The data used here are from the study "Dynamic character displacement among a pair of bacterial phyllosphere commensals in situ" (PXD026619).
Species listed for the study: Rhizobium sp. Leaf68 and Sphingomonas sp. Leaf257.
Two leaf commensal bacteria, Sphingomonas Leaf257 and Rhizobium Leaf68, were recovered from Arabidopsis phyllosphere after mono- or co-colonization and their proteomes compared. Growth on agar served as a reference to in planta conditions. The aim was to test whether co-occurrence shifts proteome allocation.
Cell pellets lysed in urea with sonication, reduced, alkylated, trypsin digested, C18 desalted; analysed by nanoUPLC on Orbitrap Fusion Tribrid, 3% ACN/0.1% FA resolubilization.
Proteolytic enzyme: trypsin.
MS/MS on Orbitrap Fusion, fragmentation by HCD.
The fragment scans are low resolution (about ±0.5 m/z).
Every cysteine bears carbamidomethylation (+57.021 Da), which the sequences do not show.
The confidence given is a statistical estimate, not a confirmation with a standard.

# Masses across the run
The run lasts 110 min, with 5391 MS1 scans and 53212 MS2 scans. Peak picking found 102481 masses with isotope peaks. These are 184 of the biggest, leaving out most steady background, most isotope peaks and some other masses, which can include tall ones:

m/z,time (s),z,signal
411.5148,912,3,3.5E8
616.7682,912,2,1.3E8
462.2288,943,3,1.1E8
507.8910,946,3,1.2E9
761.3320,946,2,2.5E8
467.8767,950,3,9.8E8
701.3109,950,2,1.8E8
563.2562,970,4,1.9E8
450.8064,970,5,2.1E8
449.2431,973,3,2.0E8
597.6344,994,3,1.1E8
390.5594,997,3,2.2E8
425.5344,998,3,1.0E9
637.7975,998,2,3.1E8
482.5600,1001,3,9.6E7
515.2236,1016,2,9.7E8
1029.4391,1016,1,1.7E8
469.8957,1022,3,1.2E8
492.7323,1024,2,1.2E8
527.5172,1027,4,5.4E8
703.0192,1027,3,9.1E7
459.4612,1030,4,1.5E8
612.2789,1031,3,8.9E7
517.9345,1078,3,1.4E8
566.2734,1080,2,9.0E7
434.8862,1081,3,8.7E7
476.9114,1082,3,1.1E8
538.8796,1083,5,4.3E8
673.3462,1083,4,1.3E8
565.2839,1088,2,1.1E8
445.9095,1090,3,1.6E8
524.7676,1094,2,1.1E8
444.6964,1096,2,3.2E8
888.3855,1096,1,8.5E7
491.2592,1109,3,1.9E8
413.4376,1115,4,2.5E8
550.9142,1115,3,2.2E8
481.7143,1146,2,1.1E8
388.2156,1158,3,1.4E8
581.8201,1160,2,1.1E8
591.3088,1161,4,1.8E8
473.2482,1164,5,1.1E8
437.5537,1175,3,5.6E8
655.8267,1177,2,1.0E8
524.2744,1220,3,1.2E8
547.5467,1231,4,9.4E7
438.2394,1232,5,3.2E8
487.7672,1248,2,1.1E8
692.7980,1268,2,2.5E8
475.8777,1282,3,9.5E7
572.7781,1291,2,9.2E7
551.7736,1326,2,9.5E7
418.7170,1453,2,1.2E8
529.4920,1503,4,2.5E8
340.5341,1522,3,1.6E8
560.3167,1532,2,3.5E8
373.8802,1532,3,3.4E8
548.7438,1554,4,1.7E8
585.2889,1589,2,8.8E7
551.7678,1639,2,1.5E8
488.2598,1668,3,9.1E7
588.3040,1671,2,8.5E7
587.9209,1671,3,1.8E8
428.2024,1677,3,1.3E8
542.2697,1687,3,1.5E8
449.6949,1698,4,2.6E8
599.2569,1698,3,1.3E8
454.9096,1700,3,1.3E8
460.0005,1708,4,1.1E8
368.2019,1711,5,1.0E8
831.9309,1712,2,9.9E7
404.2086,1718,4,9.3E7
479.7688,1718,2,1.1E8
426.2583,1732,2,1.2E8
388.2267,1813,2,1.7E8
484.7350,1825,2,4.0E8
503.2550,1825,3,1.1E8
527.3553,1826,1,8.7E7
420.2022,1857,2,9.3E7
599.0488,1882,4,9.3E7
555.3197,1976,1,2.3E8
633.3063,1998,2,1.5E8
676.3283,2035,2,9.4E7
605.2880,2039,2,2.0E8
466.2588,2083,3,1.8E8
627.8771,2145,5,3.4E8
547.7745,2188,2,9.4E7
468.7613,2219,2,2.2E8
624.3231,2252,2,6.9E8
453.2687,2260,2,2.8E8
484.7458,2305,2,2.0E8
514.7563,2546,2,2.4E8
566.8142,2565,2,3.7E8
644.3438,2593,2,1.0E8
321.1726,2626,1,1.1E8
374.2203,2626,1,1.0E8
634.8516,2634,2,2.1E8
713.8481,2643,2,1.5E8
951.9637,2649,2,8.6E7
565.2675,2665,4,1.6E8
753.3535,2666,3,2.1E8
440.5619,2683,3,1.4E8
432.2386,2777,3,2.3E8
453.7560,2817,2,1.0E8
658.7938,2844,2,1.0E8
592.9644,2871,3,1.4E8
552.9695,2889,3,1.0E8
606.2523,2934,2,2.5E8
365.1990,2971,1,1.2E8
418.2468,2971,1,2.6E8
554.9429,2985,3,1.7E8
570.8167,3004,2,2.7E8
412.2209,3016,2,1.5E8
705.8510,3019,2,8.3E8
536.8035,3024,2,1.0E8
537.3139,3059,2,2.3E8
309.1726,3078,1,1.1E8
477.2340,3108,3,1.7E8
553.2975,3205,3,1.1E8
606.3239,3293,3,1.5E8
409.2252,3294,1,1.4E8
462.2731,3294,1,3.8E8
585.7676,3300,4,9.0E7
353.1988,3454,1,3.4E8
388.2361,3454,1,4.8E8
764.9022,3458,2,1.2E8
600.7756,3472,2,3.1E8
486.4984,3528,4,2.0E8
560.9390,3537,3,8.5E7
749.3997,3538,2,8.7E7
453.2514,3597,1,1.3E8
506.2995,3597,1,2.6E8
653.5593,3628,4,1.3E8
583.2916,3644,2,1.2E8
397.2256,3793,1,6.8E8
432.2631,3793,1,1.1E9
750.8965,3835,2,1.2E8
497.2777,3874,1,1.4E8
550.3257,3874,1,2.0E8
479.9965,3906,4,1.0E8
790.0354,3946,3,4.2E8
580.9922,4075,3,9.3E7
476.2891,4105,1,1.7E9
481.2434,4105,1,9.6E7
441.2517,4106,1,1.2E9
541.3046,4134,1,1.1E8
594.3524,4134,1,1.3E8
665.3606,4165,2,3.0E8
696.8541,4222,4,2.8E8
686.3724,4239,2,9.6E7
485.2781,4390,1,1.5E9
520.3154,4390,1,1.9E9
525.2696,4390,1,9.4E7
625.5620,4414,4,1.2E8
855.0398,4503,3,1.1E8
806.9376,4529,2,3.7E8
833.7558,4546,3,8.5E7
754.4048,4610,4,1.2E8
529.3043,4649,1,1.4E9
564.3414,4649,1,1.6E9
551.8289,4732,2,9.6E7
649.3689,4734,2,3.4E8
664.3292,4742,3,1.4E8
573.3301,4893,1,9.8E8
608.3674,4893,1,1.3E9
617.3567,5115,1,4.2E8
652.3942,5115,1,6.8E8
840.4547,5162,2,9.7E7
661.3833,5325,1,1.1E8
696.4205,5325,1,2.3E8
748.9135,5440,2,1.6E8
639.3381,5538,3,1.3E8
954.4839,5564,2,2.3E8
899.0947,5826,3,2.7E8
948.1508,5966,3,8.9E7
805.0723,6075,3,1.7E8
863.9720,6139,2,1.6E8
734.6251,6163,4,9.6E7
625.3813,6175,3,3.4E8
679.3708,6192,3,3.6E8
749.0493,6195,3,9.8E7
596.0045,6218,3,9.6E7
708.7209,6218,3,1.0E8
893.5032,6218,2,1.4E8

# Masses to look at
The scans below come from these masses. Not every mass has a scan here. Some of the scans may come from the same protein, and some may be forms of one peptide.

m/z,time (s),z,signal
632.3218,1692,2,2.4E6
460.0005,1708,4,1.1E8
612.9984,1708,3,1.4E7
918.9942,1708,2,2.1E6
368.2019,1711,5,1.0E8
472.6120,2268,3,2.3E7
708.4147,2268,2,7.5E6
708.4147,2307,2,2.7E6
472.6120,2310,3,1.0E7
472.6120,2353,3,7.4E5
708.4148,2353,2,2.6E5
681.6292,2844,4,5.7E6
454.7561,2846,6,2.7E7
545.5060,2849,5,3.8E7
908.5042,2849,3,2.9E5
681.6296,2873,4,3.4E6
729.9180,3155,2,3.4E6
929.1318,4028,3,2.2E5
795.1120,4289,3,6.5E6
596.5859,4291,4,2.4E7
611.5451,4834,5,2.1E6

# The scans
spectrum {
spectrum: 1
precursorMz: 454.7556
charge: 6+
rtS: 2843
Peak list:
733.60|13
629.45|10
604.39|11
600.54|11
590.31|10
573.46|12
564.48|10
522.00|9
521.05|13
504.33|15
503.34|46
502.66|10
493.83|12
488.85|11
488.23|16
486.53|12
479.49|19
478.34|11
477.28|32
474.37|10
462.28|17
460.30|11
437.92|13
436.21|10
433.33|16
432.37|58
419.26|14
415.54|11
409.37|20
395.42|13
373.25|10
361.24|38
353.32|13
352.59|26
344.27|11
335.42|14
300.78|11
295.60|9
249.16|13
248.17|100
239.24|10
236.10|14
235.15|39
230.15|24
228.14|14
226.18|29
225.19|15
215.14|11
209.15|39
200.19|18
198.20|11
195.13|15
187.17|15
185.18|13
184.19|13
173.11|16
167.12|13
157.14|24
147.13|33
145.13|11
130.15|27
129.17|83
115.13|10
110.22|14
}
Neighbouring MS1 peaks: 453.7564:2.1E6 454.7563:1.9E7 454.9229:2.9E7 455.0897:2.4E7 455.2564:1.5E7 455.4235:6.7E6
Fragment ions: y1 +K = 147.13, y2 +T = 248.17, y3 +I = 361.24, y4 +A = 432.37, y5 +A = 503.34, y6 +T = 604.39, b4 = 477.28, b4++ = 239.24, b5 +L = 590.31, b7++ +NI = 409.37, b8++ +G = 437.92, y1-H2O = 129.17, y3-NH3 = 344.27, b2-H2O = 225.19, b2-NH3 = 226.18, a2 = 215.14, immonium H = 110.22, y4 isotope = 433.33, b4 isotope = 478.34, y5 isotope = 504.33
Top hit: NKPHLNIGTIGHVDHGKTSLTAAITK
Match confidence: 0.99
Protein: Elongation factor Tu (tuf, A0A147J9N6, Sphingomonas sanguinis)

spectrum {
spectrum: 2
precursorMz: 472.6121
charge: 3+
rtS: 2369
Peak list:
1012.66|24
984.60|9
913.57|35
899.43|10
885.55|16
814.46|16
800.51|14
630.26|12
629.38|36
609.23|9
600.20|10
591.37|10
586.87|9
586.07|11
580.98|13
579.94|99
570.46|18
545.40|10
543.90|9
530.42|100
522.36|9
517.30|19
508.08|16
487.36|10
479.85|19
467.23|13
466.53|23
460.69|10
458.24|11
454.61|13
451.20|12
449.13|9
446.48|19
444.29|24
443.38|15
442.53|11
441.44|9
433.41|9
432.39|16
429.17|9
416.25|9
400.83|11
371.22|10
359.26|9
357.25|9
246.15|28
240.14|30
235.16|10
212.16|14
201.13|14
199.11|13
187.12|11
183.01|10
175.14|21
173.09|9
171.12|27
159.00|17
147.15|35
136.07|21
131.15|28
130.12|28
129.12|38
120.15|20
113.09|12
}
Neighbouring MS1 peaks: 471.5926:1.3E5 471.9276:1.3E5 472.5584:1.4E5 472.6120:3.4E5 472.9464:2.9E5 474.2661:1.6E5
Fragment ions: y1 +K = 147.15, y2 +V = 246.15, y3 +I = 359.26, y4 +G = 416.25, y5 +T = 517.30, y8++ +RVE = 451.20, y9++ +G = 479.85, y10++ +T = 530.42, y11++ +V = 579.94, y12++ +V = 629.38, b2 +GT = 159.00, b4 +VV = 357.25, b5 +T = 458.24, b9 = 899.43, b12++ +TGI = 586.07, y1-H2O = 129.12, b3-H2O = 240.14, a2 = 131.15
Top hit: GTVVTGRVETGIVK
Match confidence: 0.99
Protein: a variant or close relative of Elongation factor Tu (tuf, A0A147J9N6, Sphingomonas sanguinis)

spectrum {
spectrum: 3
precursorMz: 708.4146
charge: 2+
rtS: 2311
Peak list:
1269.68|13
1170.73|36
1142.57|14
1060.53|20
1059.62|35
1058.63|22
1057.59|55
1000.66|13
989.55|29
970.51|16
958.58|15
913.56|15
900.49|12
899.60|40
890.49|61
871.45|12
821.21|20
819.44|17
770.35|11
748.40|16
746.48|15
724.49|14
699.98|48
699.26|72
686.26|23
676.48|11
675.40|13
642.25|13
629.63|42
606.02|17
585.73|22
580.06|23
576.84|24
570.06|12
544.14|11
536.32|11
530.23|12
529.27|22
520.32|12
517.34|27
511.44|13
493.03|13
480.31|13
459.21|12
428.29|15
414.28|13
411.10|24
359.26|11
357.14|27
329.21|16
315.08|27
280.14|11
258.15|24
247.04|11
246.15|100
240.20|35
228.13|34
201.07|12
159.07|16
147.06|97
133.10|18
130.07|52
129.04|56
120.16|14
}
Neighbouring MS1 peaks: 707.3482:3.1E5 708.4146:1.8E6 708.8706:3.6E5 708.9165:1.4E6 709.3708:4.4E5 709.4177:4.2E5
The same neutral mass as scan 2, at another charge. Recurring here: that scan's b4, b9, y1, y2, y3, y5, y11++ and y12++.
Fragment ions: y1 +K = 147.06, y2 +V = 246.15, y3 +I = 359.26, y5 +TG = 517.34, y9 = 958.58, y10 +T = 1059.62, y11++ +V = 580.06, y12++ +V = 629.63, b2 +GT = 159.07, b3 +V = 258.15, b4 +V = 357.14, b8 = 770.35, b9 +E = 899.60, b10 +T = 1000.66, b11 +G = 1057.59, b11++ = 529.27, b12 +I = 1170.73, b13 +V = 1269.68, y1-H2O = 129.04, y2-H2O = 228.13, b3-H2O = 240.20, a4 = 329.21, parent-H2O++ = 699.26, b9 isotope = 900.49, b11 isotope = 1058.63, y10 isotope = 1060.53
Top hit: GTVVTGRVETGIVK
Match confidence: 0.99
Protein: a variant or close relative of Elongation factor Tu (tuf, A0A147J9N6, Sphingomonas sanguinis)

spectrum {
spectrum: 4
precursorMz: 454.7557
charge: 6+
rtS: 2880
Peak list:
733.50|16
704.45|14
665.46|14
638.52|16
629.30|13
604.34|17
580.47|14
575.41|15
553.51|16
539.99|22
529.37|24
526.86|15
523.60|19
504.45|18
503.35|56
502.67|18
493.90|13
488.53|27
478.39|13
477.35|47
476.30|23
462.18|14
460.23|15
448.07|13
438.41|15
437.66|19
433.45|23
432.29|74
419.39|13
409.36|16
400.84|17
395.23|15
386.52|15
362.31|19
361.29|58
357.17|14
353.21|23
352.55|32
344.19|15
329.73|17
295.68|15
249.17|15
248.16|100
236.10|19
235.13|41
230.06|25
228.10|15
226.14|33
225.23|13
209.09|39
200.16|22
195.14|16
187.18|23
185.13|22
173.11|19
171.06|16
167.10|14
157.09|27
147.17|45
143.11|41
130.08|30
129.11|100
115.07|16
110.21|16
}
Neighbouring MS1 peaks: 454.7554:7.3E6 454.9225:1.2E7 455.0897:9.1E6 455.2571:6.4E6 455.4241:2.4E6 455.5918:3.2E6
Same precursor as scan 1. Recurring here: that scan's b4, b7++, y1, y2, y3, y4, y5 and y6.
Fragment ions: y1 +K = 147.17, y2 +T = 248.16, y3 +I = 361.29, y4 +A = 432.29, y5 +A = 503.35, y6 +T = 604.34, b4 = 477.35, b5++ +L = 295.68, b6 +N = 704.45, b7++ +I = 409.36, b9++ +GT = 488.53, y1-H2O = 129.11, b2-NH3 = 226.14, b4-NH3 = 460.23, immonium H = 110.21, y3 isotope = 362.31, y4 isotope = 433.45, b4 isotope = 478.39, y5 isotope = 504.45
Top hit: NKPHLNIGTIGHVDHGKTSLTAAITK
Match confidence: 0.99
Protein: Elongation factor Tu (tuf, A0A147J9N6, Sphingomonas sanguinis)

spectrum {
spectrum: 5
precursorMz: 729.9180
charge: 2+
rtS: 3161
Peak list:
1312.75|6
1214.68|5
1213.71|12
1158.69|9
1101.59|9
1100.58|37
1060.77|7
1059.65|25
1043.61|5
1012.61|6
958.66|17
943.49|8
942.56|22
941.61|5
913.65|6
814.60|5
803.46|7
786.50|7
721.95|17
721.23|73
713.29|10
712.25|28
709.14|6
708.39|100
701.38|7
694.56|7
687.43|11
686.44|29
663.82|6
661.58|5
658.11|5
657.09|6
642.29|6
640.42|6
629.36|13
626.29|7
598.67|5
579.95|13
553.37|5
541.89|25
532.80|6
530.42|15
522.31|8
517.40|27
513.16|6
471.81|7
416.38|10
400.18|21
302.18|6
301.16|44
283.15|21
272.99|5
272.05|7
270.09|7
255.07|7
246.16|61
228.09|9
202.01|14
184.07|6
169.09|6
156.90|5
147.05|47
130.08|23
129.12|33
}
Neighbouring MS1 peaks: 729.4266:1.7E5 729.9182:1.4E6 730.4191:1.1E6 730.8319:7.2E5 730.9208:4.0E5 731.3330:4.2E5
Against scan 3, the neutral mass is about 43.01 Da heavier. The peaks in common include scan 3's y1, y2, y5, y9, y10 and y11++. Moved by the same mass: scan 3's b2 to 202.01, b3 to 301.16, b4 to 400.18, b9 to 942.56, b10 to 1043.61.
Fragment ions: y1 +K = 147.05, y2 +V = 246.16, y4 +GI = 416.38, y5 +T = 517.40, y9 = 958.66, y10 +T = 1059.65, y11 +V = 1158.69, y11++ = 579.95, b2 +[Carbamyl]-GT = 202.01, b3 +V = 301.16, b4 +V = 400.18, b9 = 942.56, b10 +T = 1043.61, b11 +G = 1100.58, b12 +I = 1213.71, b13 +V = 1312.75, y1-H2O = 129.12, y2-H2O = 228.09, y9-NH3 = 941.61, b2-H2O = 184.07, b3-H2O = 283.15, a7 = 686.44, y10++ or a6 = 530.42, y6-NH3 or y12++ = 629.36, parent-H2O++ = 721.23, b9 isotope = 943.49, y10 isotope = 1060.77, b11 isotope = 1101.59, b12 isotope = 1214.68
Top hit: [Carbamyl]-GTVVTGRVETGIVK
Match confidence: 0.75
Protein: a variant or close relative of Elongation factor Tu (tuf, A0A147J9N6, Sphingomonas sanguinis), if the peptide is right

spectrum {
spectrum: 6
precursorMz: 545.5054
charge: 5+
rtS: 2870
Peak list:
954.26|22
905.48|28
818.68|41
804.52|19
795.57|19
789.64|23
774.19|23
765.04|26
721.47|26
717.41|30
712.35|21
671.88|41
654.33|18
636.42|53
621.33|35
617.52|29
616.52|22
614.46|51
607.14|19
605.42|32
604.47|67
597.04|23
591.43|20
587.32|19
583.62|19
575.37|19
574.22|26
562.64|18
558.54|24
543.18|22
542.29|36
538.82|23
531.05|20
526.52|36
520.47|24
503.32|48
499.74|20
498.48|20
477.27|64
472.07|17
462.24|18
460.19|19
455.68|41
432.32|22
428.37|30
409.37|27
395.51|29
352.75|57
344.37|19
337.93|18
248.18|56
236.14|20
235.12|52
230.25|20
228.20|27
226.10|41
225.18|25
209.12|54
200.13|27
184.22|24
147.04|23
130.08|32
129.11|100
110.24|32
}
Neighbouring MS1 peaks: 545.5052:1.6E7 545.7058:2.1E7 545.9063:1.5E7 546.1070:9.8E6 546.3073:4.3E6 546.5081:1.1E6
The same neutral mass as scan 4, at another charge and at about the same time. Shared peaks include that scan's b4, b7++, y1, y2, y4, y5 and y6.
Fragment ions: y1 +K = 147.04, y2 +T = 248.18, y4 +AI = 432.32, y5 +A = 503.32, y6 +T = 604.47, y7 +L = 717.41, y8 +S = 804.52, y9 +T = 905.48, y12++ +HGK = 614.46, y13++ +D = 671.88, y14++ +V = 721.47, y16++ +GH = 818.68, y19++ +GTI = 954.26, y19+++ = 636.42, b4 = 477.27, b6++ +LN = 352.75, b7++ +I = 409.37, y1-H2O = 129.11, y6-NH3 = 587.32, b2-H2O = 225.18, b2-NH3 = 226.10, b4-NH3 = 460.19, y21+++ or y14-H2O++ = 712.35, parent-H2O^5 = 542.29, immonium H = 110.24, y6 isotope = 605.42
Top hit: NKPHLNIGTIGHVDHGKTSLTAAITK
Match confidence: 0.99
Protein: Elongation factor Tu (tuf, A0A147J9N6, Sphingomonas sanguinis)

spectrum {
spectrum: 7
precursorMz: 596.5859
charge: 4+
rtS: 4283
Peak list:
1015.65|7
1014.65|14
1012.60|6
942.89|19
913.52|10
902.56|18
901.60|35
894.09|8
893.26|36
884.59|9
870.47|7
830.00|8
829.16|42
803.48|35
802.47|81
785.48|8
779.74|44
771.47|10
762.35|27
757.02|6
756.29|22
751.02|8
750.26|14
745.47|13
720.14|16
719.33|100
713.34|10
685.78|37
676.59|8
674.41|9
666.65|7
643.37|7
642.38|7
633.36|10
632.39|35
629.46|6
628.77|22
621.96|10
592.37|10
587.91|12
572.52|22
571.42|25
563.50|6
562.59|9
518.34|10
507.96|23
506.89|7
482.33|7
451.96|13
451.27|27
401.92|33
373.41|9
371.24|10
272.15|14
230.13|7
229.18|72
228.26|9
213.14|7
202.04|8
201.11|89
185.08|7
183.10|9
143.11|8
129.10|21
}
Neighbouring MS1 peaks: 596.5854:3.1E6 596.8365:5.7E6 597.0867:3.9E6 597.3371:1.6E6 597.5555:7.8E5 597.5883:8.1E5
Fragment ions: y5 = 632.39, y6 +I = 745.47, y6++ = 373.41, y7 +G = 802.47, y7++ = 401.92, y8 +V = 901.60, y8++ = 451.27, y9 +I = 1014.65, y9++ = 507.96, y11++ +VE = 621.96, y14++ +GEE = 779.74, y15++ +V = 829.16, y16++ +K = 893.26, y17++ +V = 942.89, y18+++ +I = 666.65, y20+++ +TG = 719.33, y21+++ +E = 762.35, b2 +VE = 229.18, b10 = 1012.60, b10++ = 506.89, y7-NH3 = 785.48, b5-H2O = 482.33, b11-H2O++ = 562.59, b13-H2O++ = 676.59, a2 = 201.11, b11++ or a6 = 571.42, b13++ or y19+++ = 685.78, parent-H2O++++ = 592.37, y5 isotope = 633.36, y7 isotope = 803.48, y8 isotope = 902.56, y9 isotope = 1015.65
Top hit: VETGIVKVGEEVEIVGIQE[Methyl]SVR
Match confidence: 0.75
Other candidates: VETGIVKVGEEVEIVGIQESVR[Methyl] 0.10
Protein: a variant or close relative of Elongation factor Tu (tuf, A0A147J9N6, Sphingomonas sanguinis)

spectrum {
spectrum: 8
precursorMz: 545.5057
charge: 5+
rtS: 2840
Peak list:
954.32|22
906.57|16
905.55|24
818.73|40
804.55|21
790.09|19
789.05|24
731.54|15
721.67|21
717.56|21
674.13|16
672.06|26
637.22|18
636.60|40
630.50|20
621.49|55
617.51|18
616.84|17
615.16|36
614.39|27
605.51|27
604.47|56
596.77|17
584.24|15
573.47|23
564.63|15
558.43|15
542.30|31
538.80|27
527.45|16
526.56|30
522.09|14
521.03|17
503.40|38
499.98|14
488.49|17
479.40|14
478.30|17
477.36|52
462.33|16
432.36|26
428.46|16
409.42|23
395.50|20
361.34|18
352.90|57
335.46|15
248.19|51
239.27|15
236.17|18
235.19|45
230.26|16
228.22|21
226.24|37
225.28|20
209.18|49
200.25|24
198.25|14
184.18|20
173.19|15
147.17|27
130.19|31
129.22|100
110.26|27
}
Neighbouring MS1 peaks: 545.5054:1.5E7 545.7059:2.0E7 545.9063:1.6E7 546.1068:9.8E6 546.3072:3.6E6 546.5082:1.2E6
Same precursor as scan 6. Shared peaks include scan 6's y8, y9, y12++, y13++, y14++, y16++, y19++ and y19+++.
Fragment ions: y1 +K = 147.17, y2 +T = 248.19, y3 +I = 361.34, y4 +A = 432.36, y5 +A = 503.40, y6 +T = 604.47, y7 +L = 717.56, y8 +S = 804.55, y9 +T = 905.55, y12++ +HGK = 614.39, y13++ +D = 672.06, y14++ +V = 721.67, y16++ +GH = 818.73, y19++ +GTI = 954.32, y19+++ = 636.60, b4 = 477.36, b4++ = 239.27, b6++ +LN = 352.90, b7++ +I = 409.42, b9++ +GT = 488.49, y1-H2O = 129.22, y2-H2O = 230.26, b11++ or b5-NH3 = 573.47, parent-H2O^5 = 542.30, immonium H = 110.26, b4 isotope = 478.30, y6 isotope = 605.51, y9 isotope = 906.57
Top hit: NKPHLNIGTIGHVDHGKTSLTAAITK
Match confidence: 0.99
Protein: Elongation factor Tu (tuf, A0A147J9N6, Sphingomonas sanguinis)

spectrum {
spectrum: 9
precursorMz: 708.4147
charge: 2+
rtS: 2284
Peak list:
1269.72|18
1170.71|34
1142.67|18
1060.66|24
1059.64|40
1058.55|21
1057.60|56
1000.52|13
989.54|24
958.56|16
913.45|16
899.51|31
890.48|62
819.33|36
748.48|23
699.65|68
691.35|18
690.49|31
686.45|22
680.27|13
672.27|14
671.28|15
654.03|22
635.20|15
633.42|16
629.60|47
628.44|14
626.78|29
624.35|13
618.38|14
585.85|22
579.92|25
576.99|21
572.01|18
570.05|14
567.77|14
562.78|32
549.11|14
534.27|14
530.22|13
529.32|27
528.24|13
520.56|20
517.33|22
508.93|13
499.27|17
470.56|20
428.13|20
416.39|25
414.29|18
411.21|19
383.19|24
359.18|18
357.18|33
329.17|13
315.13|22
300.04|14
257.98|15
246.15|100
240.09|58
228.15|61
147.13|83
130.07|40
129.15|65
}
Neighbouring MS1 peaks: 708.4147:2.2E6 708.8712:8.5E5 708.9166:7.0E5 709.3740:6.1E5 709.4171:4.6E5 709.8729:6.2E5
Same precursor as scan 3 and at about the same time. The peaks in common include that scan's y1, y2, y3, y5, y9, y10, y11++ and y12++.
Fragment ions: y1 +K = 147.13, y2 +V = 246.15, y3 +I = 359.18, y4 +G = 416.39, y5 +T = 517.33, y9 = 958.56, y10 +T = 1059.64, y11++ +V = 579.92, y12++ +V = 629.60, b4 = 357.18, b9 = 899.51, b10 +T = 1000.52, b11 +G = 1057.60, b11++ = 529.32, b12 +I = 1170.71, b12++ = 585.85, b13 +V = 1269.72, y1-H2O = 129.15, y2-H2O = 228.15, y6-H2O = 628.44, b3-H2O = 240.09, a4 = 329.17, a12 = 1142.67, parent-H2O++ = 699.65, b11 isotope = 1058.55, y10 isotope = 1060.66
Top hit: GTVVTGRVETGIVK
Match confidence: 0.99
Protein: a variant or close relative of Elongation factor Tu (tuf, A0A147J9N6, Sphingomonas sanguinis)

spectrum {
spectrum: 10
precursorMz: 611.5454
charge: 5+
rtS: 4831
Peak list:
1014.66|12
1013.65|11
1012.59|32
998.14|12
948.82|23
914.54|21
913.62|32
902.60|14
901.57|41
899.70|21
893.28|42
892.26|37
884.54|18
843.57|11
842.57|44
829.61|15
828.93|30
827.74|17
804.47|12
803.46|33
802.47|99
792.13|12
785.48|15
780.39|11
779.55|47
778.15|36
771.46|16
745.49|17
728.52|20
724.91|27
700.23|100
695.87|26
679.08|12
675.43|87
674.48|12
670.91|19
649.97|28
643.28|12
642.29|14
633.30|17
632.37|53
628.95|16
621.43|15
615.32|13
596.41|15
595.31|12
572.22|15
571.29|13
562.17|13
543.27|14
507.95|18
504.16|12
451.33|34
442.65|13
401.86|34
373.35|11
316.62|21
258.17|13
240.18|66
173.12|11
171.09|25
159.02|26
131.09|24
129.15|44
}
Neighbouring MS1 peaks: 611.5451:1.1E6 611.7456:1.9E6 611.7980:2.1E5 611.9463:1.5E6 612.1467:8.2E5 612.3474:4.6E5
Compared with scan 3, this peptide measures about 1637.88 Da heavier. Recurring here: that scan's b2, b3 and b9.
Fragment ions: y4 = 504.16, y5 +Q = 632.37, y6 +I = 745.49, y6++ = 373.35, y7 +G = 802.47, y7++ = 401.86, y8 +V = 901.57, y8++ = 451.33, y9 +I = 1014.66, y9++ = 507.95, y14++ = 779.55, y15++ +V = 828.93, y16++ +K = 893.28, y17+++ +V = 628.95, b2 +GT = 159.02, b3 +V = 258.17, b9 = 899.70, y5-NH3 = 615.32, y7-NH3 = 785.48, b3-H2O = 240.18, a2 = 131.09, y5 isotope = 633.30, y7 isotope = 803.46, y8 isotope = 902.60
Top hit: GTVVTGRVETGIVKVGEEVEIVGIQE[Methyl]SVR
Match confidence: 0.75
Other candidates: GTVVTGRVETGIVKVGEEVEIVGIQESVR[Methyl] 0.10
Protein: a variant or close relative of Elongation factor Tu (tuf, A0A147J9N6, Sphingomonas sanguinis)

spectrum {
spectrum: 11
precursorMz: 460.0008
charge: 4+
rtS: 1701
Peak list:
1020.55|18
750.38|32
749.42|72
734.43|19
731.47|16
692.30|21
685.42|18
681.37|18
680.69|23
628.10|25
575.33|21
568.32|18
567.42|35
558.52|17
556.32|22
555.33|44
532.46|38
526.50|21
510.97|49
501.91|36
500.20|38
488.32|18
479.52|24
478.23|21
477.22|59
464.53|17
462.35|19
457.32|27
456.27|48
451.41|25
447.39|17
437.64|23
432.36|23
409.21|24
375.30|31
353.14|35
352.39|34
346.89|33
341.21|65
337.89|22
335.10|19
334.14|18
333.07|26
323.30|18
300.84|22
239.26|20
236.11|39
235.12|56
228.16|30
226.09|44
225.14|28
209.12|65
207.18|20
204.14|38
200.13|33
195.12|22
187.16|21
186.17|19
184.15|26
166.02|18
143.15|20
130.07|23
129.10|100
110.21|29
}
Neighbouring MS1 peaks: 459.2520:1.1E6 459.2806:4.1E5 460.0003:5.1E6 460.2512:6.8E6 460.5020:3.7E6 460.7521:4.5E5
Relative to scan 1, this peptide measures about 886.52 Da lighter. The peaks in common include that scan's b4, b4++, b7++ and b8++.
Fragment ions: y2 +GK = 204.14, y3 +H = 341.21, y4 +D = 456.27, y5 +V = 555.33, y6 +H = 692.30, y6++ = 346.89, y7 +G = 749.42, y7++ = 375.30, y10 +GTI = 1020.55, y10++ = 510.97, y11++ +I = 567.42, y13++ +LN = 681.37, y14+++ +H = 500.20, y15+++ +P = 532.46, y16+++ +K = 575.33, b4 = 477.22, b4++ = 239.26, b7++ +LNI = 409.21, b8++ +G = 437.64, b9++ +T = 488.32, y1-H2O = 129.10, y2-H2O = 186.17, y2-NH3 = 187.16, b2-H2O = 225.14, b2-NH3 = 226.09, b9-H2O++ = 479.52, immonium H = 110.21, b4 isotope = 478.23, y5 isotope = 556.32, y7 isotope = 750.38
Top hit: NKPHLNIGTIGHVDHGK
Match confidence: 0.99
Protein: Elongation factor Tu (tuf, A0A147J9N6, Sphingomonas sanguinis)

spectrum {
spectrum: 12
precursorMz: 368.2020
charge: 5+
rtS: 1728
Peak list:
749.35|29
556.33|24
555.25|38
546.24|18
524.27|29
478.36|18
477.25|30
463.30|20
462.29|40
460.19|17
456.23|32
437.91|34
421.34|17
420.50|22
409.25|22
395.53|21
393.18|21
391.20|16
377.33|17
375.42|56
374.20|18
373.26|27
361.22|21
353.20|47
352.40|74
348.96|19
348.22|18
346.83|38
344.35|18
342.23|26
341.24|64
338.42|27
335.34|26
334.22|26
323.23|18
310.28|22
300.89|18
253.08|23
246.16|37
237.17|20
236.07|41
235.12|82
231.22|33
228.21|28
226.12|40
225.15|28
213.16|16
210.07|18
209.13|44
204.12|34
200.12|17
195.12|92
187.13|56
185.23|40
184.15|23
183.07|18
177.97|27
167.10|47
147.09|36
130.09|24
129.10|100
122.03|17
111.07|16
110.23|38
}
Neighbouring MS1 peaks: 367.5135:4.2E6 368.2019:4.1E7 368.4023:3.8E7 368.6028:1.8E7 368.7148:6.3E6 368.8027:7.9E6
Same neutral mass as scan 11, in a different charge state and at about the same time. Shared peaks include scan 11's b4, b7++, b8++, y2, y3, y4, y5 and y6++.
Fragment ions: y1 +K = 147.09, y2 +G = 204.12, y3 +H = 341.24, y4 +D = 456.23, y5 +V = 555.25, y6++ +H = 346.83, b2++ +NK = 122.03, b4 +PH = 477.25, b7++ +LNI = 409.25, b8++ +G = 437.91, y1-H2O = 129.10, b2-H2O = 225.15, b2-NH3 = 226.12, b4-NH3 = 460.19, immonium H = 110.23
Top hit: NKPHLNIGTIGHVDHGK
Match confidence: 0.99
Protein: Elongation factor Tu (tuf, A0A147J9N6, Sphingomonas sanguinis)

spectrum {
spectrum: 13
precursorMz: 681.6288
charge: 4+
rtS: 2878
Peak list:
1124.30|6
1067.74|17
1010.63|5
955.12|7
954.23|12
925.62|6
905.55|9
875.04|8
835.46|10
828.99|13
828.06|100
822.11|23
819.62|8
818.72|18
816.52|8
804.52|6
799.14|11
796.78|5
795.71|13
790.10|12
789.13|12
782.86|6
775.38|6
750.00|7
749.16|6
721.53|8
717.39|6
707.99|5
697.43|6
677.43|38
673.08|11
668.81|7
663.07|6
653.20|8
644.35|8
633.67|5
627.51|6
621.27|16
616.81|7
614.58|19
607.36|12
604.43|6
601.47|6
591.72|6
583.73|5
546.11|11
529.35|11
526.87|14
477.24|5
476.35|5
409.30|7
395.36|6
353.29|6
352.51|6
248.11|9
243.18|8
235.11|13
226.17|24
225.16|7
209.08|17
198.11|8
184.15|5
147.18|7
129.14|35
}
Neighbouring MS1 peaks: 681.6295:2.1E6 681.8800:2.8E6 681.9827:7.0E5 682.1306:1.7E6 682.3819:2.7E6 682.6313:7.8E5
The same neutral mass as scan 1, at another charge. Shared peaks include scan 1's b4, b7++, y1, y2 and y6.
Fragment ions: y1 +K = 147.18, y2 +T = 248.11, y6 = 604.43, y7 +L = 717.39, y8 +S = 804.52, y9 +T = 905.55, y12++ +HGK = 614.58, y14++ +VD = 721.53, y16++ +GH = 818.72, y17++ +I = 875.04, y18++ +T = 925.62, y19++ +G = 954.23, y20++ +I = 1010.63, y21++ +N = 1067.74, y22++ +L = 1124.30, y23+++ +H = 795.71, y24+++ +P = 828.06, b2 +NK = 243.18, b4 +PH = 477.24, b7++ +LNI = 409.30, b14++ = 749.16, b17+++ +HGK = 607.36, y1-H2O = 129.14, b2-H2O = 225.16, b2-NH3 = 226.17, y11++ or y16+++ = 546.11, parent-H2O++++ = 677.43
Top hit: NKPHLNIGTIGHVDHGKTSLTAAITK
Match confidence: 0.99
Protein: Elongation factor Tu (tuf, A0A147J9N6, Sphingomonas sanguinis)

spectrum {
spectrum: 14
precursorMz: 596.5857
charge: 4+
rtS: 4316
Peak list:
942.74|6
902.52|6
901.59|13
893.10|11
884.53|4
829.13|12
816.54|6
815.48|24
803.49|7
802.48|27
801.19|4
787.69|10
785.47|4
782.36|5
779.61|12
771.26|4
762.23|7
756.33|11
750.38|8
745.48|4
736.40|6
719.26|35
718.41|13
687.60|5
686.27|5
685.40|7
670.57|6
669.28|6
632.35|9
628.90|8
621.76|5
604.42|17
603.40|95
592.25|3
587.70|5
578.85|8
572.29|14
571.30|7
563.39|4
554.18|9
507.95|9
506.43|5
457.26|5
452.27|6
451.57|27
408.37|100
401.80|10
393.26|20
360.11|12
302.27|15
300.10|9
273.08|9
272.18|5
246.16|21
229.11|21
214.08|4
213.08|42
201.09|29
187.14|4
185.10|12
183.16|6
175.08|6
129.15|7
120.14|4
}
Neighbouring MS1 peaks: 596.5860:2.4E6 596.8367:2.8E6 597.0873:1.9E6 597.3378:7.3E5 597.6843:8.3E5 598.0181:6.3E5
Fragment ions: y1 +R = 175.08, y5 = 632.35, y6 +I = 745.48, y7 +G = 802.48, y7++ = 401.80, y8 +V = 901.59, y8++ = 451.57, y9++ +I = 507.95, y10++ +E = 572.29, y14++ = 779.61, y15++ +V = 829.13, y16++ +K = 893.10, y17++ +V = 942.74, y17+++ = 628.90, y20+++ +TGI = 719.26, b2 +VE = 229.11, y7-NH3 = 785.47, a2 = 201.09, a3 = 302.27, y7 isotope = 803.49, y8 isotope = 902.52
Top hit: VETGIVKVGEEVEIVGIQE[Methyl]SVR
Match confidence: 0.85
Protein: a variant or close relative of Elongation factor Tu (tuf, A0A147J9N6, Sphingomonas sanguinis)

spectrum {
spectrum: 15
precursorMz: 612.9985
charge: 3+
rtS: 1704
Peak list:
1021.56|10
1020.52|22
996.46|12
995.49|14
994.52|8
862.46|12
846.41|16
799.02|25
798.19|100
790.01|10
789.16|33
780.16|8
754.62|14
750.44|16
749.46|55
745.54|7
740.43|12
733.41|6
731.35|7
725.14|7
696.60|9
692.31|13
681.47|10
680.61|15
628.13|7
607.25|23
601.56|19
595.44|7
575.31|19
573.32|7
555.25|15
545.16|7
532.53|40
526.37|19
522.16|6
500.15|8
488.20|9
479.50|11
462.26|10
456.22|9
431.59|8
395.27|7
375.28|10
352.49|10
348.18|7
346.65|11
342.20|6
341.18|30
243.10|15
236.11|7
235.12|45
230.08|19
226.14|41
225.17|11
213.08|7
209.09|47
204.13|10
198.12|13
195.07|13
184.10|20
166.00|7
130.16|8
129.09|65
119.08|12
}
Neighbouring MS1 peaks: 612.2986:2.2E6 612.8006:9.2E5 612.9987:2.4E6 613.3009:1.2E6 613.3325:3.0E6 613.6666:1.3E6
Same neutral mass as scan 12, in a different charge state and at about the same time. Recurring here: scan 12's y2, y3, y4, y5 and y6++.
Fragment ions: y2 +GK = 204.13, y3 +H = 341.18, y4 +D = 456.22, y5 +V = 555.25, y6 +H = 692.31, y6++ = 346.65, y7++ +G = 375.28, y8 +I = 862.46, y8++ = 431.59, y10 +GT = 1020.52, y15++ = 798.19, y15+++ = 532.53, y16+++ +K = 575.31, b2 +NK = 243.10, b9++ = 488.20, b16++ = 846.41, y1-H2O = 129.09, y7-H2O = 731.35, y15-H2O++ = 789.16, b2-H2O = 225.17, b2-NH3 = 226.14, b9-H2O++ = 479.50, y7 or y14++ = 749.46, parent-H2O+++ = 607.25, y10 isotope = 1021.56
Top hit: NKPHLNIGTIGHVDHGK
Match confidence: 0.99
Protein: Elongation factor Tu (tuf, A0A147J9N6, Sphingomonas sanguinis)

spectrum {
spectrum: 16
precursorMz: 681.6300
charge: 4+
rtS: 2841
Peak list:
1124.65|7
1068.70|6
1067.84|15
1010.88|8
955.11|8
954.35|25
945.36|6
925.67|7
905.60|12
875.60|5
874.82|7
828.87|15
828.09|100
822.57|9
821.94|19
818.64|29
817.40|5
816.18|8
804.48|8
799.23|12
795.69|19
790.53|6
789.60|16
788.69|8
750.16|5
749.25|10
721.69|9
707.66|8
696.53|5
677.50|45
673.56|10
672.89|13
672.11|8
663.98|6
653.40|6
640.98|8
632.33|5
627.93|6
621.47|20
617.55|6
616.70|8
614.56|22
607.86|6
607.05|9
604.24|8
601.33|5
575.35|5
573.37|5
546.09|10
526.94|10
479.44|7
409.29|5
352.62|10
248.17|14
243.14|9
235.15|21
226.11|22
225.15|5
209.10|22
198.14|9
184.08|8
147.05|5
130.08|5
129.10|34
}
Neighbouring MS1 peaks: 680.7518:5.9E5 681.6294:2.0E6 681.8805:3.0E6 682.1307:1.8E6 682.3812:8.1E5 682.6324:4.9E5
Same neutral mass as scan 6, at another charge and at about the same time. The peaks in common include that scan's y6, y8, y9, y12++, y13++, y14++, y16++ and y19++.
Fragment ions: y1 +K = 147.05, y2 +T = 248.17, y6 = 604.24, y8 +SL = 804.48, y9 +T = 905.60, y12++ +HGK = 614.56, y13++ +D = 672.11, y14++ +V = 721.69, y16++ +GH = 818.64, y18++ +TI = 925.67, y19++ +G = 954.35, y20++ +I = 1010.88, y21++ +N = 1067.84, y23+++ +HL = 795.69, y24+++ +P = 828.09, b2 +NK = 243.14, b6++ = 352.62, b7++ +I = 409.29, b14++ = 749.25, b17+++ +HGK = 607.05, b18+++ +T = 640.98, b23+++ = 788.69, y1-H2O = 129.10, b2-H2O = 225.15, b2-NH3 = 226.11, y11++ or y16+++ = 546.09, parent-H2O++++ = 677.50
Top hit: NKPHLNIGTIGHVDHGKTSLTAAITK
Match confidence: 0.99
Protein: Elongation factor Tu (tuf, A0A147J9N6, Sphingomonas sanguinis)

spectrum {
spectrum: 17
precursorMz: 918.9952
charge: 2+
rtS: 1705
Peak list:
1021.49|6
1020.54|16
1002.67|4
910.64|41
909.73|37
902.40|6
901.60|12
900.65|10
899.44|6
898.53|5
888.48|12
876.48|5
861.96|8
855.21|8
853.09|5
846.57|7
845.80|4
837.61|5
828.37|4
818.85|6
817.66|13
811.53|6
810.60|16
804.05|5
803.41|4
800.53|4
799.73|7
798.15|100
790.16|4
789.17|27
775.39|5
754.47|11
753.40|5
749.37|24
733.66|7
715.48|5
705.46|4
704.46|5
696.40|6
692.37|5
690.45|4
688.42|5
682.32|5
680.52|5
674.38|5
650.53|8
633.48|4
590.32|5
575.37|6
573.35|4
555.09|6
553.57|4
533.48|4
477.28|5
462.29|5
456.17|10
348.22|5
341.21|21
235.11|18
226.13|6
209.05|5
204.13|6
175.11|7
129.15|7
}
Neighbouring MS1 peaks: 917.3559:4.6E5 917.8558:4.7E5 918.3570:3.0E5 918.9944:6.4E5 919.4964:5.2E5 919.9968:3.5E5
Same neutral mass as scan 11, at another charge and at about the same time. Recurring here: scan 11's b4, y2, y3, y4, y6, y7 and y10.
Fragment ions: y2 +GK = 204.13, y3 +H = 341.21, y4 +D = 456.17, y6 +HV = 692.37, y7 +G = 749.37, y10 +GTI = 1020.54, y15++ = 798.15, y16++ +K = 861.96, b4 = 477.28, b5 +L = 590.32, b6 +N = 704.46, y1-H2O = 129.15, y6-H2O = 674.38, y15-H2O++ = 789.17, b2-NH3 = 226.13, b5-NH3 = 573.35, b15++ or b7 = 817.66, parent-H2O++ = 909.73, y10 isotope = 1021.49
Top hit: NKPHLNIGTIGHVDHGK
Match confidence: 0.99
Protein: Elongation factor Tu (tuf, A0A147J9N6, Sphingomonas sanguinis)

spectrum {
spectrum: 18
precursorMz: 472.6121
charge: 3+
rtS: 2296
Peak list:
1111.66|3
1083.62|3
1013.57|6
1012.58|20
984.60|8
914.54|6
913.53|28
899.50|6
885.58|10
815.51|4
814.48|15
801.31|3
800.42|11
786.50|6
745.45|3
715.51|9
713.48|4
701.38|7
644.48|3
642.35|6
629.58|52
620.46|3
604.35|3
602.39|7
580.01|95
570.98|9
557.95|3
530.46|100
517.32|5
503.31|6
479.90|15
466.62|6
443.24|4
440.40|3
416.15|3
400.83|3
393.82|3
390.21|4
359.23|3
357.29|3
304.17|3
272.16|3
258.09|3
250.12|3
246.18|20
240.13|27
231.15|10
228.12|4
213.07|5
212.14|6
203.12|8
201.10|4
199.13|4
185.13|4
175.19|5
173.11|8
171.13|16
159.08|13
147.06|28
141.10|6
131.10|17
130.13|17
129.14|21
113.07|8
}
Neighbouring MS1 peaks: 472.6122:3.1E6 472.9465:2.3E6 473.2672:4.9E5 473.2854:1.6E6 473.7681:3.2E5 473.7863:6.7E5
Same precursor as scan 2. Shared peaks include that scan's y2, y3, y4, y5, y9++, y10++, y11++ and y12++.
Fragment ions: y1 +K = 147.06, y2 +V = 246.18, y3 +I = 359.23, y4 +G = 416.15, y5 +T = 517.32, y7 +VE = 745.45, y9++ +GR = 479.90, y10++ +T = 530.46, y11++ +V = 580.01, y12++ +V = 629.58, b2 +GT = 159.08, b3 +V = 258.09, b4 +V = 357.29, b9 = 899.50, y1-H2O = 129.14, y11-H2O++ = 570.98, b2-H2O = 141.10, b3-H2O = 240.13, a2 = 131.10
Top hit: GTVVTGRVETGIVK
Match confidence: 0.99
Protein: a variant or close relative of Elongation factor Tu (tuf, A0A147J9N6, Sphingomonas sanguinis)

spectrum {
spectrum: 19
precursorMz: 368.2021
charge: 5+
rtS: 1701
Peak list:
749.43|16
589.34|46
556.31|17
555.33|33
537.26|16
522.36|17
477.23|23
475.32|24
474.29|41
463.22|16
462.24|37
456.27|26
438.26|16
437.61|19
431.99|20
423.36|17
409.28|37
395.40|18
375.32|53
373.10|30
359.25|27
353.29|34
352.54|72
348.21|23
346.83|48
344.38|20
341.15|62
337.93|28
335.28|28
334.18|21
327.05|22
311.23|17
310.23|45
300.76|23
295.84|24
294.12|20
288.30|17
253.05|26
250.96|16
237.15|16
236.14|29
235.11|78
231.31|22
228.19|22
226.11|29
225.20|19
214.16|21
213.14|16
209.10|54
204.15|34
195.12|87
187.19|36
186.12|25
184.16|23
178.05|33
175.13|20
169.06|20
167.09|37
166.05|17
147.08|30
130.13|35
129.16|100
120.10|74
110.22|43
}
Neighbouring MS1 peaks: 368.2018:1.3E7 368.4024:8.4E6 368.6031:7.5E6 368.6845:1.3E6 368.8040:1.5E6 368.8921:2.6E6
Same neutral mass as scan 11, at another charge and at about the same time. Recurring here: that scan's b4, b7++, y2, y3, y4, y5, y6++ and y7++.
Fragment ions: y1 +K = 147.08, y2 +G = 204.15, y3 +H = 341.15, y4 +D = 456.27, y5 +V = 555.33, y6++ +H = 346.83, y7++ +G = 375.32, y8++ +I = 431.99, b4 = 477.23, b5++ +L = 295.84, b7++ +NI = 409.28, y1-H2O = 129.16, y2-H2O = 186.12, y5-H2O = 537.26, b2-H2O = 225.20, b2-NH3 = 226.11, y7 or y14++ = 749.43, immonium H = 110.22
Top hit: NKPHLNIGTIGHVDHGK
Match confidence: 0.99
Protein: Elongation factor Tu (tuf, A0A147J9N6, Sphingomonas sanguinis)

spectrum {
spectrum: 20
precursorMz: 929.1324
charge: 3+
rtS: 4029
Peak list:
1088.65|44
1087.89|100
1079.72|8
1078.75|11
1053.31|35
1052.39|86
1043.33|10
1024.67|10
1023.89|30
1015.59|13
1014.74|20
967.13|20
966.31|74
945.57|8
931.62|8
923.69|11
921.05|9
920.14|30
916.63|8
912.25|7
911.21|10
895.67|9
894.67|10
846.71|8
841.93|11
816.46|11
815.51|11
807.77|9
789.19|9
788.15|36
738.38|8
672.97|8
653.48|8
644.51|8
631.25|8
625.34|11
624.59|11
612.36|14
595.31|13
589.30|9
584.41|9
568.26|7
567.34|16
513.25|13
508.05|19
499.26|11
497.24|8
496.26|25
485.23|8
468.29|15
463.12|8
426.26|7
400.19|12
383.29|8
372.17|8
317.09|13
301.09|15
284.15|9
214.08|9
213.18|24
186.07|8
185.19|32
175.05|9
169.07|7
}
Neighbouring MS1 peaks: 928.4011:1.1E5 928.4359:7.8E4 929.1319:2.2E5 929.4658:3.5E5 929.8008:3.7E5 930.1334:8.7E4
Fragment ions: y1 +R = 175.05, y4 +ERE = 589.30, y6 +PE = 815.51, y13++ = 788.15, y17++ = 966.31, y19++ +GN[Deamidated] = 1052.39, y20++ +A = 1087.89, b2 +VL = 213.18, b3 +A = 284.15, b5 +DN = 513.25, b6 +V = 612.36, b5-NH3 = 496.26, b6-NH3 = 595.31, a2 = 185.19, b5-NH3 isotope = 497.24
Top hit: VLADNVAGN[Deamidated]AAVDFANIDKAPEERER
Match confidence: 0.50
Other candidates: VLADNVAGNAAVDFAN[Deamidated]IDKAPEERER 0.30
Protein: Elongation factor Tu (tuf, A0A147J9N6, Sphingomonas sanguinis), if the peptide is right

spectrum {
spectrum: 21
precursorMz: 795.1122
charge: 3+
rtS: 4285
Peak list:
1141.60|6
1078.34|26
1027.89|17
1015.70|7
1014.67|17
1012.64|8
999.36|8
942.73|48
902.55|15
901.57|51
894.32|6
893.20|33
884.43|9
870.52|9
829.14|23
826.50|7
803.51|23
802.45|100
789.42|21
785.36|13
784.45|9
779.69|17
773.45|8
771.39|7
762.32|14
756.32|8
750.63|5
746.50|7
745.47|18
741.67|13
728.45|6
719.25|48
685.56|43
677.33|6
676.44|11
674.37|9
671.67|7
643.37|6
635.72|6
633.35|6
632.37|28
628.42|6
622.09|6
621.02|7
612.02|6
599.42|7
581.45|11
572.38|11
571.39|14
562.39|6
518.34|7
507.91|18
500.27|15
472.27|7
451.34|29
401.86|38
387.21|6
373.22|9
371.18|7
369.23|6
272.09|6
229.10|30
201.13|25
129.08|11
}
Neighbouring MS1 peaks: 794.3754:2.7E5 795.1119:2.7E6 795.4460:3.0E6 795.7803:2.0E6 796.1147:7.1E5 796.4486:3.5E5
The same neutral mass as scan 14, at another charge. The peaks in common include scan 14's y8, y8++, y9++, y14++, y15++, y16++, y17++ and y20+++.
Fragment ions: y5 = 632.37, y6 +I = 745.47, y6++ = 373.22, y7 +G = 802.45, y7++ = 401.86, y8 +V = 901.57, y8++ = 451.34, y9 +I = 1014.67, y9++ = 507.91, y14++ = 779.69, y15++ +V = 829.14, y16++ +K = 893.20, y17++ +V = 942.73, y18++ +I = 999.36, y19++ +G = 1027.89, y20++ +T = 1078.34, y20+++ = 719.25, y21+++ +E = 762.32, b2 +VE = 229.10, b4 +TG = 387.21, b5 +I = 500.27, b6 +V = 599.42, b8 +KV = 826.50, b10 +GE = 1012.64, b11 +E = 1141.60, b12++ +V = 621.02, b13++ +E = 685.56, y6-NH3 = 728.45, y7-H2O = 784.45, y7-NH3 = 785.36, b4-H2O = 369.23, b6-H2O = 581.45, b11-H2O++ = 562.39, b12-H2O++ = 612.02, b13-H2O++ = 676.44, a2 = 201.13, a5 = 472.27, b11++ or a6 = 571.39, parent-H2O+++ = 789.42, y5 isotope = 633.35, y6 isotope = 746.50, y7 isotope = 803.51, y8 isotope = 902.55, y9 isotope = 1015.70
Top hit: VETGIVKVGEEVEIVGIQE[Methyl]SVR
Match confidence: 0.75
Other candidates: VETGIVKVGEEVEIVGIQESVR[Methyl] 0.10
Protein: a variant or close relative of Elongation factor Tu (tuf, A0A147J9N6, Sphingomonas sanguinis)

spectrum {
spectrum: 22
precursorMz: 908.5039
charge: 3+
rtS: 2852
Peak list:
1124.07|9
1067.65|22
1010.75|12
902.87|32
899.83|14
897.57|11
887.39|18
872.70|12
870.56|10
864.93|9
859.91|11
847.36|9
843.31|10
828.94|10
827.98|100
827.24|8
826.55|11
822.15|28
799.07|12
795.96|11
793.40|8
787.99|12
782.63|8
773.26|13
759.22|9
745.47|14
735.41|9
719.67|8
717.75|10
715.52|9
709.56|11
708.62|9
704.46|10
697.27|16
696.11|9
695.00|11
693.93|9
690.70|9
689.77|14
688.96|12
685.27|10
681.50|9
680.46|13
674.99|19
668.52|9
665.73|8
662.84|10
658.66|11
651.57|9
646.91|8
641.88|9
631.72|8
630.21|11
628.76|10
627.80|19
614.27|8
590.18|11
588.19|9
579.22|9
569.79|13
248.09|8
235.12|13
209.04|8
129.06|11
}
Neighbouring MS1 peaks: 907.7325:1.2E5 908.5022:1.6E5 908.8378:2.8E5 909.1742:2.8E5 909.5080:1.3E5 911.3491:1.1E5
The same neutral mass as scan 16, at another charge and at about the same time. Recurring here: that scan's y2, y12++, y20++, y21++ and y24+++.
Fragment ions: y2 +TK = 248.09, y12++ = 614.27, y20++ = 1010.75, y21++ +N = 1067.65, y22++ +L = 1124.07, y24+++ +PH = 827.98, b5 = 590.18, b6 +N = 704.46, b12++ = 641.88, y1-H2O = 129.06, parent-H2O+++ = 902.87
Top hit: NKPHLNIGTIGHVDHGKTSLTAAITK
Match confidence: 0.90
Protein: Elongation factor Tu (tuf, A0A147J9N6, Sphingomonas sanguinis)

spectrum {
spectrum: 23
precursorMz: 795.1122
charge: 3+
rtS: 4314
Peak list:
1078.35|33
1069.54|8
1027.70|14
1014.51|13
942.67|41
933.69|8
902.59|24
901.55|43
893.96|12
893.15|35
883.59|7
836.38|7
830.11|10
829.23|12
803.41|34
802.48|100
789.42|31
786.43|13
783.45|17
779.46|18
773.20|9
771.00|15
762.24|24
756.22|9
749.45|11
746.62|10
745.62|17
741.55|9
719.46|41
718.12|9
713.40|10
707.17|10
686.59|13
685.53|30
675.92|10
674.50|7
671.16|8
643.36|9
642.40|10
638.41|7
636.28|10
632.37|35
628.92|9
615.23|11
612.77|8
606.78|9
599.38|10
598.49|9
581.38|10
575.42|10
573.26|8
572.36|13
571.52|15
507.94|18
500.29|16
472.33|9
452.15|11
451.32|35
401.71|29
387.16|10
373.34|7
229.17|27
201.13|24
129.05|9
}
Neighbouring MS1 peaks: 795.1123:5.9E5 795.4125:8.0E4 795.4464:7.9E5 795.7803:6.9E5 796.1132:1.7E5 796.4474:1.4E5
The same neutral mass as scan 14, at another charge and at about the same time. The peaks in common include that scan's y8, y8++, y9++, y14++, y15++, y16++, y17++ and y20+++.
Fragment ions: y5 = 632.37, y6++ +I = 373.34, y7 +G = 802.48, y7++ = 401.71, y8 +V = 901.55, y8++ = 451.32, y9 +I = 1014.51, y9++ = 507.94, y14++ = 779.46, y15++ +V = 829.23, y16++ +K = 893.15, y17++ +V = 942.67, y19++ +GI = 1027.70, y20++ +T = 1078.35, y20+++ = 719.46, b2 +VE = 229.17, b4 +TG = 387.16, b5 +I = 500.29, b6 +V = 599.38, b9 +KVG = 883.59, b11++ +EE = 571.52, y17-H2O++ = 933.69, b6-H2O = 581.38, a2 = 201.13, a5 = 472.33, b13++ or y19+++ = 685.53, parent-H2O+++ = 789.42, y7 isotope = 803.41, y8 isotope = 902.59
Top hit: VETGIVKVGEEVEIVGIQE[Methyl]SVR
Match confidence: 0.75
Other candidates: VETGIVKVGEEVEIVGIQESVR[Methyl] 0.10
Protein: a variant or close relative of Elongation factor Tu (tuf, A0A147J9N6, Sphingomonas sanguinis)

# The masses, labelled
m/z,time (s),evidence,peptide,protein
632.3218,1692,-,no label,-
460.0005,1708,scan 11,NKPHLNIGTIGHVDHGK,tuf
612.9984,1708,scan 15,NKPHLNIGTIGHVDHGK,tuf
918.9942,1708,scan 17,NKPHLNIGTIGHVDHGK,tuf
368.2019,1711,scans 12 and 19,NKPHLNIGTIGHVDHGK,tuf
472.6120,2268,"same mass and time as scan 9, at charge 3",GTVVTGRVETGIVK,a variant or close relative of tuf
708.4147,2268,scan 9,GTVVTGRVETGIVK,a variant or close relative of tuf
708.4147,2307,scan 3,GTVVTGRVETGIVK,a variant or close relative of tuf
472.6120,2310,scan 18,GTVVTGRVETGIVK,a variant or close relative of tuf
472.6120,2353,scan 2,GTVVTGRVETGIVK,a variant or close relative of tuf
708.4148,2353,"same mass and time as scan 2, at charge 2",GTVVTGRVETGIVK,a variant or close relative of tuf
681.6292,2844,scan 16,NKPHLNIGTIGHVDHGKTSLTAAITK,tuf
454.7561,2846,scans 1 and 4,NKPHLNIGTIGHVDHGKTSLTAAITK,tuf
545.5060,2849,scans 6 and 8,NKPHLNIGTIGHVDHGKTSLTAAITK,tuf
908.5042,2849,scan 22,NKPHLNIGTIGHVDHGKTSLTAAITK,tuf
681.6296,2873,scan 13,NKPHLNIGTIGHVDHGKTSLTAAITK,tuf
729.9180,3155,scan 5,[Carbamyl]-GTVVTGRVETGIVK (uncertain),"a variant or close relative of tuf, if the peptide is right"
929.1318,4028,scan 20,VLADNVAGN[Deamidated]AAVDFANIDKAPEERER (uncertain),"tuf, if the peptide is right"
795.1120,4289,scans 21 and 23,VETGIVKVGEEVEIVGIQE[Methyl]SVR (site uncertain),a variant or close relative of tuf
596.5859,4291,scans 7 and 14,VETGIVKVGEEVEIVGIQE[Methyl]SVR,a variant or close relative of tuf
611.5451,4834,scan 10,GTVVTGRVETGIVKVGEEVEIVGIQE[Methyl]SVR (site uncertain),a variant or close relative of tuf

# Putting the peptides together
- Scans 1, 2, 3, 4, 6, 7, 8, 9, 10, 11, 12, 13, 14, 15, 16, 17, 18, 19, 21, 22 and 23: 5 peptides of Elongation factor Tu (tuf, A0A147J9N6, Sphingomonas sanguinis) or of its close relatives. Scans 5 and 20 may belong here too.